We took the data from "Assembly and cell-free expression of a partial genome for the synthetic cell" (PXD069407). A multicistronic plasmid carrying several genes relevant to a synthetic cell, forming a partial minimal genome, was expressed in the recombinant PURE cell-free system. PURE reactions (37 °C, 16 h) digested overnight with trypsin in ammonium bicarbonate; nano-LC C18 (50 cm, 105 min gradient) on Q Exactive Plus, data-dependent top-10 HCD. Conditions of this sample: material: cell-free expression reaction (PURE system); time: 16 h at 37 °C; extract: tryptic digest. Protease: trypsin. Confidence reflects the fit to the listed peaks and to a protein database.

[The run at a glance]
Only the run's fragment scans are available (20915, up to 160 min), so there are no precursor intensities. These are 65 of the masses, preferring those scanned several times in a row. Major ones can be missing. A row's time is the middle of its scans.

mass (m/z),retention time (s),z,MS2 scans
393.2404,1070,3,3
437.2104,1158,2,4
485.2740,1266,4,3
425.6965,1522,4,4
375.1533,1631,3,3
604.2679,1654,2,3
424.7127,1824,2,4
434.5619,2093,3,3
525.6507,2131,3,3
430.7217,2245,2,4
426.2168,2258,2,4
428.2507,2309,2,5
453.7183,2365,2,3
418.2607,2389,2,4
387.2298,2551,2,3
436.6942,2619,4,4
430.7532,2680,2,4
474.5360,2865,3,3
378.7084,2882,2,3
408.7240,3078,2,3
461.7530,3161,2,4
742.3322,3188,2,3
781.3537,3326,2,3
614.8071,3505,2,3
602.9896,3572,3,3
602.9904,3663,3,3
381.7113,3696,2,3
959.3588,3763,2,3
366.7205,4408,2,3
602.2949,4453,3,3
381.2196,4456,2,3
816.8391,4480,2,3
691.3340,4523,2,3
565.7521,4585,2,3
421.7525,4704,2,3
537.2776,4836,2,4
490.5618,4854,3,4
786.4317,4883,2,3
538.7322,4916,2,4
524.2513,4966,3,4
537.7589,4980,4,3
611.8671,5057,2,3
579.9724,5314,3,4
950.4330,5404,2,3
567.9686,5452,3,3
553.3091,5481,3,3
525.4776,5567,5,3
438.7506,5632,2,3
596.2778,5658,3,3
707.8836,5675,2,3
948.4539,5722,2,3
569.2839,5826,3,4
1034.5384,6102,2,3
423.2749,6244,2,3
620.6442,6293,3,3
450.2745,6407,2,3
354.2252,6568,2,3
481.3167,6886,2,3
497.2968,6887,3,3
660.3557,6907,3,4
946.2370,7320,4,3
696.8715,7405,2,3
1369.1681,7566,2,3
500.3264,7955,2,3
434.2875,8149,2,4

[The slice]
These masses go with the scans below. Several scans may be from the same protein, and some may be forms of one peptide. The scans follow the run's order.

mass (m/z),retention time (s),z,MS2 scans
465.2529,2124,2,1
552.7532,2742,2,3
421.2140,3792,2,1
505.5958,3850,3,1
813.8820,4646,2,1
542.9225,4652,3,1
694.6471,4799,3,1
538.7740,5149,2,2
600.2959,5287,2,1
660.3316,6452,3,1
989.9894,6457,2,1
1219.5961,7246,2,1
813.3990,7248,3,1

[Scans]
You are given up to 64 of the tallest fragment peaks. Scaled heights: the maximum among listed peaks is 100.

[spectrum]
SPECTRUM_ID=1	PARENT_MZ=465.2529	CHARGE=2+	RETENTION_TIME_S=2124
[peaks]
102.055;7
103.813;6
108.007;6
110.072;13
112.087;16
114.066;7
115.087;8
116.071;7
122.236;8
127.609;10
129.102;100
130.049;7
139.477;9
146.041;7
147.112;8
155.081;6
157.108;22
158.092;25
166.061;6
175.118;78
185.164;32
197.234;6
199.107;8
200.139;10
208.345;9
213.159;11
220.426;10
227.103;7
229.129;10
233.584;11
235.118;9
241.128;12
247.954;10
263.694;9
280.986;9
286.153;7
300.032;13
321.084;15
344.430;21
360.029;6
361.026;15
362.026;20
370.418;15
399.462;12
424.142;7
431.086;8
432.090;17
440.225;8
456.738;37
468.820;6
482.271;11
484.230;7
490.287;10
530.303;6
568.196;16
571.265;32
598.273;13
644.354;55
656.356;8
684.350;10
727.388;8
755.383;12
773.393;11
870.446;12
Assignments: y1+ +R (175.12), y4+ +MLA (490.29), y6+ +PG (644.35), y7+ +E (773.39), b2+ +RE (286.15), b4+ +PG (440.23), b5+ +M (571.27), b6+ +L (684.35), b7+ +A (755.38), y1-H2O+ (157.11), y1-NH3+ (158.09), y2-NH3+ (229.13), a6+ (656.36), a7+ (727.39), precursor-NH3++ (456.74), Imm-E (102.06), Imm-R-NH3 (112.09)
Shortlist:
* REPGMLAR, probability 99%
From: Isoleucine--tRNA ligase (ileS, P00956, Escherichia coli)

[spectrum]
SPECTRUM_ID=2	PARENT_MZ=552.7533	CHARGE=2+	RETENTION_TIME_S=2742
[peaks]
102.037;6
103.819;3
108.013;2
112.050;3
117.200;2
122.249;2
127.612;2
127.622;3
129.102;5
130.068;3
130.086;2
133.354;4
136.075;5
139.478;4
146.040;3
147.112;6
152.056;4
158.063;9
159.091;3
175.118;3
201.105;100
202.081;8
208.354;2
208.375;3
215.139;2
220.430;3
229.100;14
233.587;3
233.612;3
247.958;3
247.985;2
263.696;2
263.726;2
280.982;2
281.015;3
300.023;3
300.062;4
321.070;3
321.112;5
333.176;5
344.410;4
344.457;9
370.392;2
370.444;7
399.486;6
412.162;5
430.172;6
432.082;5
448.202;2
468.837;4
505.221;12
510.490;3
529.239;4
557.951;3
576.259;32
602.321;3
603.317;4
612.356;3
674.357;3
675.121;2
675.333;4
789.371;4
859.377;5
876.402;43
Assignments: y1+ +K (147.11), y3+ +GE (333.18), y4+ +D (448.20), y5+ +G (505.22), y6+ +A (576.26), y7+ +V (675.33), y8+ +N (789.37), y9+ +S (876.40), b2+ +[Delta:H(2)C(2)]-CV (229.10), b4+ +SN (430.17), b5+ +V (529.24), y1-H2O+ (129.10), y1-NH3+ (130.09), y9-NH3+ (859.38), b4-H2O+ (412.16), a1+ (102.04), a2+ (201.11), internal-SN (202.08)
Shortlist:
* [Delta:H(2)C(2)]-CVSNVAGDGEK, probability 85%
* none of these, probability 15%
From: Isoleucine--tRNA ligase (ileS, P00956, Escherichia coli)

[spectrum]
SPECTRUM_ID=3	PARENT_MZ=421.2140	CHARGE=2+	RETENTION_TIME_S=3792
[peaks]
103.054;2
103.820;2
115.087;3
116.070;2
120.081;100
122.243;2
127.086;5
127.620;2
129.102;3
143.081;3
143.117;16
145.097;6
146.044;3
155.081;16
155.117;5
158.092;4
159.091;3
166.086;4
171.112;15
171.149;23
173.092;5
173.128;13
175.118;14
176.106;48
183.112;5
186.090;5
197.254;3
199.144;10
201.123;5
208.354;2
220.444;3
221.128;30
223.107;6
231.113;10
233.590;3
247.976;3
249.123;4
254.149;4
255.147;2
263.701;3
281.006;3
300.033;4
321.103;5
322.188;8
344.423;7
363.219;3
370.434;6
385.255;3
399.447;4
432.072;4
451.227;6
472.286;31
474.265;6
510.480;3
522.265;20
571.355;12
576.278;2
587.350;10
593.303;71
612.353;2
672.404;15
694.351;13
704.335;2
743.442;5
Assignments: y1+ +R (175.12), y2+ +F (322.19), y3+ +E (451.23), y4+ +A (522.27), y5+ +A (593.30), y6+ +T (694.35), b2+ +FT (249.12), y1-NH3+ (158.09), y5-NH3+ (576.28), b2-H2O+ (231.11), a2+ (221.13), internal-AA-CO (115.09), internal-AA (143.08), internal-TA-CO (145.10), internal-TA-H2O (155.08), internal-TA (173.09), Imm-F (120.08)
Shortlist:
* FTAAEFR, probability 99%
From: Isoleucine--tRNA ligase (ileS, P00956, Escherichia coli)
Apparently also in the isolation window: VATVSLPR (2+), giving b2+ (171.11), y3+ (385.26), y4+ (472.29), y5+ (571.36), y6+ (672.40), y7+ (743.44)

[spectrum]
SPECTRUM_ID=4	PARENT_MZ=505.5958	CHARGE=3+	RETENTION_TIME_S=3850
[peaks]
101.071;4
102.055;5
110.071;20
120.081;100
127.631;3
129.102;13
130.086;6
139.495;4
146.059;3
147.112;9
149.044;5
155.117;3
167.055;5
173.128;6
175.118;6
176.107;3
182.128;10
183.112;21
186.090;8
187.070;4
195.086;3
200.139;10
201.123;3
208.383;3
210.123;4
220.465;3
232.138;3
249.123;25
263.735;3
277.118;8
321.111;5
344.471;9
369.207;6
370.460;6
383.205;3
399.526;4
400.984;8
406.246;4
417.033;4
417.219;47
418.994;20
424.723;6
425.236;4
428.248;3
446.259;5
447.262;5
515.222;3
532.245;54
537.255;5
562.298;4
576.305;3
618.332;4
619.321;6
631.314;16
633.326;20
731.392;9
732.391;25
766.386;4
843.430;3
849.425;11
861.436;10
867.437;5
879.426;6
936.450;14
Assignments: y1+ +R (175.12), y2+ +G (232.14), y4+ +GQ (417.22), y5+ +D (532.25), y6+ +V (631.31), y8+ +FT (879.43), y9+ +G (936.45), y10++ +H (537.26), y5-NH3+ (515.22), b2-H2O+ (210.12), b4-NH3+ (425.24), b5-NH3+ (562.30), b6-H2O+ (618.33), b6-NH3+ (619.32), b7-NH3+ (766.39), b7-H2O++ (383.21), b8-NH3+ (867.44), a1+ (101.07), a2+ (200.14), internal-TV-CO (173.13), internal-TV-H2O (183.11), internal-HG (195.09), internal-TV (201.12), internal-FT (249.12), Imm-H (110.07), Imm-F (120.08)
Shortlist:
* QVLTHGFTVDGQGR, probability 99%
From: Isoleucine--tRNA ligase (ileS, P00956, Escherichia coli)

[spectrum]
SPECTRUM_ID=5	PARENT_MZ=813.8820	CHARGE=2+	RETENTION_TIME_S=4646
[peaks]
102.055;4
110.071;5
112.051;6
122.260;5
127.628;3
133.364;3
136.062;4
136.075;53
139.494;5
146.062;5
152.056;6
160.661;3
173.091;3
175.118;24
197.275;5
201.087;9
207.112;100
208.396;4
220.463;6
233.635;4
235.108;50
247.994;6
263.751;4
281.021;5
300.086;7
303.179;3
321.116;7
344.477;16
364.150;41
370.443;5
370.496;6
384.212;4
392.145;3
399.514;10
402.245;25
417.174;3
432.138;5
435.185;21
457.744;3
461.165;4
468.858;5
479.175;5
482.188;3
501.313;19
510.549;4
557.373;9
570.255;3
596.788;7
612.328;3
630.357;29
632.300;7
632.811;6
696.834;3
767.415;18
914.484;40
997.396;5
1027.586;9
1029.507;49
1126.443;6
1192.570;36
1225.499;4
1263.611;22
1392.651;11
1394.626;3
Assignments: y1+ +R (175.12), y2+ +Q (303.18), y3+ +V (402.25), y4+ +V (501.31), y5+ +E (630.36), y6+ +H (767.42), y6++ (384.21), y7+ +F (914.48), y7++ (457.74), y8+ +D (1029.51), y9+ +Y (1192.57), y9++ (596.79), y10+ +A (1263.61), y10++ (632.30), y11+ +E (1392.65), y11++ (696.83), b2+ +AY (235.11), b3+ +E (364.15), b4+ +A (435.19), b8+ (997.40), b9+ +E (1126.44), b10+ +V (1225.50), b4-H2O+ (417.17), a2+ (207.11), internal-EA-CO (173.09), internal-EA (201.09), internal-EAYD (479.18), Imm-E (102.06), Imm-H (110.07), Imm-Y (136.08)
Shortlist:
* AYEAYDFHEVVQR, probability 99%
From: Isoleucine--tRNA ligase (ileS, P00956, Escherichia coli)

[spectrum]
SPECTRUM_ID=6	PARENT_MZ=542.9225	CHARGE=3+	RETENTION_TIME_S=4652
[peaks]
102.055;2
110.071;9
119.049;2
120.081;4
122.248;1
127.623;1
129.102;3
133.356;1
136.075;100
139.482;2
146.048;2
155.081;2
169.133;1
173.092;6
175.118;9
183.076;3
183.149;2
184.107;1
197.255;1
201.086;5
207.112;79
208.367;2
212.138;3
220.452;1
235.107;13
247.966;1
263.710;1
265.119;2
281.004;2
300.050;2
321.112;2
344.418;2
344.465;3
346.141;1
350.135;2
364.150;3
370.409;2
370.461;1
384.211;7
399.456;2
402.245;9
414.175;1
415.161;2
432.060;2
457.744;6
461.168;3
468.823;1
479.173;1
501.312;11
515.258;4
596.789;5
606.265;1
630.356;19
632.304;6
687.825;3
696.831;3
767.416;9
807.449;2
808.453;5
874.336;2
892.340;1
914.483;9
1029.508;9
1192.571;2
The same neutral mass as scan 5, in a different charge state and at about the same time. The peaks in common include that scan's y6++, y7+, y7++, y8+, y9+, y9++, y10++ and y11++.
Assignments: y1+ +R (175.12), y3+ +VQ (402.25), y4+ +V (501.31), y5+ +E (630.36), y6+ +H (767.42), y6++ (384.21), y7+ +F (914.48), y7++ (457.74), y8+ +D (1029.51), y8++ (515.26), y9+ +Y (1192.57), y9++ (596.79), y10++ +A (632.30), y11++ +E (696.83), b2+ +AY (235.11), b3+ +E (364.15), y11-H2O++ (687.83), b3-H2O+ (346.14), a2+ (207.11), internal-EA-CO (173.09), internal-EA-H2O (183.08), internal-EA (201.09), internal-AYD (350.14), internal-FHE (414.18), internal-EAYD (479.17), Imm-E (102.06), Imm-H (110.07), Imm-F (120.08), Imm-Y (136.08)
Shortlist:
* AYEAYDFHEVVQR, probability 99%
From: Isoleucine--tRNA ligase (ileS, P00956, Escherichia coli)

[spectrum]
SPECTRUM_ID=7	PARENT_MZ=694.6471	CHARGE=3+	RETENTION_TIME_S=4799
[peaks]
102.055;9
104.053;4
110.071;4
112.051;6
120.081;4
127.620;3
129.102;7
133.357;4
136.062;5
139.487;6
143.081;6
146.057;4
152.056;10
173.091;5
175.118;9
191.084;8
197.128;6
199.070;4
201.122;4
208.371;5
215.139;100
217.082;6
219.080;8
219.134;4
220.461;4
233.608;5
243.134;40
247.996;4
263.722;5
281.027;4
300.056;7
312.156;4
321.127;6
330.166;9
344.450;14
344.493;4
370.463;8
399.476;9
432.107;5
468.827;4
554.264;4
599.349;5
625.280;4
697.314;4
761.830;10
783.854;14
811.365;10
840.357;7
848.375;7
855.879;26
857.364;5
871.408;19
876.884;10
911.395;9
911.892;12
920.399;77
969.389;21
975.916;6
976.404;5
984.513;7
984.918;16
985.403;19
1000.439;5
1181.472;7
Assignments: y1+ +R (175.12), y5+ (969.39), y7+ +PD (1181.47), y10++ +ANR (761.83), y11++ +V (811.37), y12++ +M (876.88), y13++ +S (920.40), y14++ +E (984.92), b2+ +IE (243.13), b3+ +S (330.17), y13-H2O++ (911.40), y13-NH3++ (911.89), y14-H2O++ (975.92), y14-NH3++ (976.40), b3-H2O+ (312.16), a2+ (215.14), internal-SM-CO (191.08), internal-ES-H2O (199.07), internal-IS (201.12), internal-ES (217.08), internal-SM (219.08), Imm-E (102.06), Imm-M (104.05)
Shortlist:
* IESMVANRPDWC[Glutathione]ISR, probability 85%
* none of these, probability 15%
From: Isoleucine--tRNA ligase (ileS, P00956, Escherichia coli)

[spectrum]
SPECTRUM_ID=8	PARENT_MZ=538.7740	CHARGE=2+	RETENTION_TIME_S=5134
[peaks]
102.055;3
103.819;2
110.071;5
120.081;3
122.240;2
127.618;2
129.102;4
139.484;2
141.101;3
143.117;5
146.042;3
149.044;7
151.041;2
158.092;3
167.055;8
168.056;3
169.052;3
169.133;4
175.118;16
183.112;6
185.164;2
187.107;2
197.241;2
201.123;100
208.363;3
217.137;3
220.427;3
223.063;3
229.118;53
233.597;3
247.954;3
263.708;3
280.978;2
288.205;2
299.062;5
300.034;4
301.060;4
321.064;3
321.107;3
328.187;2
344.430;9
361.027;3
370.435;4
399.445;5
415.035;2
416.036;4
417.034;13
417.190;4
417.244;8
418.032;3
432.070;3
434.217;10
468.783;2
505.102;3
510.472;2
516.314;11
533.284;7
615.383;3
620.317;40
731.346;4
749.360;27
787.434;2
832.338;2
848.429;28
Assignments: y1+ +R (175.12), y3+ +MQ (434.22), y4+ +V (533.28), y5+ +S (620.32), y6+ +E (749.36), y7+ +V (848.43), b2+ +DL (229.12), b3+ +V (328.19), y1-NH3+ (158.09), y3-NH3+ (417.19), y6-H2O+ (731.35), a2+ (201.12), internal-SV (187.11), Imm-E (102.06)
Shortlist:
* DLVESVMQR, probability 99%
From: Isoleucine--tRNA ligase (ileS, P00956, Escherichia coli)
Apparently also in the isolation window: LHVHDENNECGIGDVVEIR (4+), giving y2+ (288.21), y3+ (417.24), y4+ (516.31), y5+ (615.38), y7+ (787.43)

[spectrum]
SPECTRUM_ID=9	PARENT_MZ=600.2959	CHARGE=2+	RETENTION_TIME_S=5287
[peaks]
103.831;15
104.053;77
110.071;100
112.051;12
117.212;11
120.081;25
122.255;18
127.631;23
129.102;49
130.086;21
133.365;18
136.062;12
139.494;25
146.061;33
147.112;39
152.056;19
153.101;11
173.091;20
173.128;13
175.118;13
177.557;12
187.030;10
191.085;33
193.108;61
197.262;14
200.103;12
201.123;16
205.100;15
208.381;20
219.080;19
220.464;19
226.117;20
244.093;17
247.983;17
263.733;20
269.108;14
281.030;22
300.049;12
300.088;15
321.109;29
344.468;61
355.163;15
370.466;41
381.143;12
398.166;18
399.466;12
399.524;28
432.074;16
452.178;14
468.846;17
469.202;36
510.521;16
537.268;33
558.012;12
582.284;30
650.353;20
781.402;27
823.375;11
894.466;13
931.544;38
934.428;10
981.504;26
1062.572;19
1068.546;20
Assignments: y1+ +K (147.11), y5+ (537.27), y6+ +I (650.35), y7+ +M (781.40), y8+ +L (894.47), y9+ +S (981.50), y10+ +S (1068.55), b2+ +MS (219.08), y1-H2O+ (129.10), y1-NH3+ (130.09), a2+ (191.09), Imm-M (104.05)
Shortlist:
* MSSLMISTAMK, probability 99%
From: Isoleucine--tRNA ligase (ileS, P00956, Escherichia coli)

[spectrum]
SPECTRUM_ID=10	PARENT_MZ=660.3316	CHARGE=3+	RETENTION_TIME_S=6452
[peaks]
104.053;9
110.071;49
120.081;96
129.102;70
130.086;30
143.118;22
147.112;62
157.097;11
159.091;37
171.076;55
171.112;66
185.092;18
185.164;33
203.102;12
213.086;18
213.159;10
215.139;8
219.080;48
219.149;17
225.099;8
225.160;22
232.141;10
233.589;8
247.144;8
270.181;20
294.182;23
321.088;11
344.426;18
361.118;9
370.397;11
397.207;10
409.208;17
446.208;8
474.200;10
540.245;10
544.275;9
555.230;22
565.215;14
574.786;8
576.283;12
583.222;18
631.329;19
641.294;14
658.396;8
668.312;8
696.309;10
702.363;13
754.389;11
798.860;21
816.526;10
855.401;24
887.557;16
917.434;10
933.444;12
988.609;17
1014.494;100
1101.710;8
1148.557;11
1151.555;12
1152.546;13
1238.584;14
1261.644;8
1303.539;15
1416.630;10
Assignments: y1+ +K (147.11), y2+ +F (294.18), y3+ +D (409.21), y4+ +M (540.25), y5+ +T (641.29), y6+ +L (754.39), y7+ +Y (917.43), y8+ +P (1014.49), y9+ +H (1151.56), y9++ (576.28), y10+ +S (1238.58), y13++ +GDW (798.86), y14++ +L (855.40), y16++ +GV (933.44), b2+ +LG (171.11), b3+ +V (270.18), y1-H2O+ (129.10), y1-NH3+ (130.09), a2+ (143.12), internal-GV (157.10), internal-VL-CO (185.16), internal-VL (213.16), internal-LT (215.14), internal-SH (225.10), Imm-M (104.05), Imm-H (110.07), Imm-F (120.08), Imm-W (159.09)
Shortlist:
* LGVLGDWSHPYLTMDFK, probability 99%
From: Isoleucine--tRNA ligase (ileS, P00956, Escherichia coli)

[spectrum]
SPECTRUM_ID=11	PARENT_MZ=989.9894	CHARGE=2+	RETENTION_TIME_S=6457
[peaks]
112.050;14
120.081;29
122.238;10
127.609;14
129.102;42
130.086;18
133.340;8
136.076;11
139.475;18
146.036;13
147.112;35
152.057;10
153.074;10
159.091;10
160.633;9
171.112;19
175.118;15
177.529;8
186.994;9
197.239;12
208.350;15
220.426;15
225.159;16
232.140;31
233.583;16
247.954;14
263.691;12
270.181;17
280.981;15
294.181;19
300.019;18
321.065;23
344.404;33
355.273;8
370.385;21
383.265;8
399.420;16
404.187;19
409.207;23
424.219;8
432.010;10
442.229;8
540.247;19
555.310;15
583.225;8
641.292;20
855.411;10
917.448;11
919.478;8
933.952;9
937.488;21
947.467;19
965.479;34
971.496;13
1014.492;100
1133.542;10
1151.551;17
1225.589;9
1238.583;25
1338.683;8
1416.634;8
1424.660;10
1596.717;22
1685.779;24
The same neutral mass as scan 10, at another charge and at about the same time. The peaks in common include that scan's y3+, y4+, y5+, y7+, y8+, y9+, y10+ and y14++.
Assignments: y1+ +K (147.11), y2+ +F (294.18), y3+ +D (409.21), y4+ +M (540.25), y5+ +T (641.29), y7+ +YL (917.45), y8+ +P (1014.49), y9+ +H (1151.55), y10+ +S (1238.58), y11+ +W (1424.66), y13+ +GD (1596.72), y14++ +L (855.41), b2+ +LG (171.11), b3+ +V (270.18), b4+ +L (383.27), b6+ +GD (555.31), b9+ +WSH (965.48), b11+ +PY (1225.59), b12+ +L (1338.68), b15+ +TMD (1685.78), y1-H2O+ (129.10), y1-NH3+ (130.09), y9-H2O+ (1133.54), b9-H2O+ (947.47), a9+ (937.49), Imm-F (120.08), Imm-Y (136.08), Imm-W (159.09)
Shortlist:
* LGVLGDWSHPYLTMDFK, probability 99%
From: Isoleucine--tRNA ligase (ileS, P00956, Escherichia coli)

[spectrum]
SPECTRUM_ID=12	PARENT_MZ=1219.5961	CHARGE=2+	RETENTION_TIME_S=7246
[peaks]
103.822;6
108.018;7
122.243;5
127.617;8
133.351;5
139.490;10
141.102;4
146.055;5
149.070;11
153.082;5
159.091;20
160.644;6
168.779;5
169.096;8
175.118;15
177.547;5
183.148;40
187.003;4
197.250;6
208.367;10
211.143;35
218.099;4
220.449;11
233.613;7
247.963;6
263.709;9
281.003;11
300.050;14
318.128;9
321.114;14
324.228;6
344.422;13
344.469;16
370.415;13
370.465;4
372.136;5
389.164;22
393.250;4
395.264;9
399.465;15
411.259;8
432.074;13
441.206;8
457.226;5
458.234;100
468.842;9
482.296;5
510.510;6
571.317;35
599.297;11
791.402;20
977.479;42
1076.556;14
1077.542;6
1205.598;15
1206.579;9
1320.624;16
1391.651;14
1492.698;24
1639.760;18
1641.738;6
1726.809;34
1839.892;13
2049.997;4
Assignments: y1+ +R (175.12), y4+ +PGE (458.23), y5+ +L (571.32), y7+ +GY (791.40), y8+ +W (977.48), y9+ +V (1076.56), y10+ +E (1205.60), y11+ +D (1320.62), y12+ +A (1391.65), y13+ +T (1492.70), y14+ +F (1639.76), y15+ +S (1726.81), y16+ +L (1839.89), y18+ +PI (2050.00), b2+ +WM (318.13), b3+ +A (389.16), b5+ +PI (599.30), y4-NH3+ (441.21), internal-AP-CO (141.10), internal-AP (169.10), internal-PI-CO (183.15), internal-PI (211.14), internal-PIL (324.23), internal-APIL (395.26), internal-PILS (411.26), Imm-W (159.09)
Shortlist:
* WMAPILSFTADEVWGYLPGER, probability 99%
From: Isoleucine--tRNA ligase (ileS, P00956, Escherichia coli)

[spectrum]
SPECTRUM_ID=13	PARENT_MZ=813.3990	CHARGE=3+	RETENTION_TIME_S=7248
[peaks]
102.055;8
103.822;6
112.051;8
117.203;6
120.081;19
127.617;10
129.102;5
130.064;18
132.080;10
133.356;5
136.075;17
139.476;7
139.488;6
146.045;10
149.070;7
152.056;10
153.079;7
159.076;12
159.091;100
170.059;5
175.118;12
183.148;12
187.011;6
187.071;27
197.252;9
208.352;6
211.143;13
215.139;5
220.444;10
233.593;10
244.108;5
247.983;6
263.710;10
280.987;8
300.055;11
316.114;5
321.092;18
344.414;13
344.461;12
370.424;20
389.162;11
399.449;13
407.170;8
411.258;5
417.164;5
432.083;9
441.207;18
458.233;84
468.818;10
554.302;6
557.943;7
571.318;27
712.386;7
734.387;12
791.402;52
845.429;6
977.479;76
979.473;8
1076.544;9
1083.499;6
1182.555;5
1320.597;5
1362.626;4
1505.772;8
Same neutral mass as scan 12, in a different charge state and at about the same time. The peaks in common include that scan's b3+, y1+, y4+, y5+, y7+, y8+, y9+ and y11+.
Assignments: y1+ +R (175.12), y4+ +PGE (458.23), y5+ +L (571.32), y6+ +Y (734.39), y7+ +G (791.40), y8+ +W (977.48), y9+ +V (1076.54), y11+ +DE (1320.60), b3+ +WMA (389.16), b6+ +PIL (712.39), b12+ (1362.63), y4-NH3+ (441.21), internal-AD-CO (159.08), internal-PI-CO (183.15), internal-AD (187.07), internal-PI (211.14), internal-WG (244.11), internal-ADE (316.11), internal-WGY (407.17), internal-PILS (411.26), Imm-E (102.06), Imm-F (120.08), Imm-Y (136.08), Imm-W (159.09)
Shortlist:
* WMAPILSFTADEVWGYLPGER, probability 99%
From: Isoleucine--tRNA ligase (ileS, P00956, Escherichia coli)

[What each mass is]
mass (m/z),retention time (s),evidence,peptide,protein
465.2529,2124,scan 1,REPGMLAR,ileS
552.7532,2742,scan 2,[Delta:H(2)C(2)]-CVSNVAGDGEK,ileS
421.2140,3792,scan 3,FTAAEFR,ileS
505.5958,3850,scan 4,QVLTHGFTVDGQGR,ileS
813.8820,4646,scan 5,AYEAYDFHEVVQR,ileS
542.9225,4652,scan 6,AYEAYDFHEVVQR,ileS
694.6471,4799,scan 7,IESMVANRPDWC[Glutathione]ISR,ileS
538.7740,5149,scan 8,DLVESVMQR,ileS
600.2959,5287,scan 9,MSSLMISTAMK,ileS
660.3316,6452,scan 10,LGVLGDWSHPYLTMDFK,ileS
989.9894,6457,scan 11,LGVLGDWSHPYLTMDFK,ileS
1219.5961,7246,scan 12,WMAPILSFTADEVWGYLPGER,ileS
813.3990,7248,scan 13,WMAPILSFTADEVWGYLPGER,ileS

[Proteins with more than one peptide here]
- Scans 1, 2, 3, 4, 5, 6, 7, 8, 9, 10, 11, 12 and 13: 10 peptides of Isoleucine--tRNA ligase (ileS, P00956, Escherichia coli). These scans cover residues 24-31, 117-123, 144-160, 276-284, 452-466, 571-581, 588-601, 702-714, 762-782 and 924-934 of its 938 residues.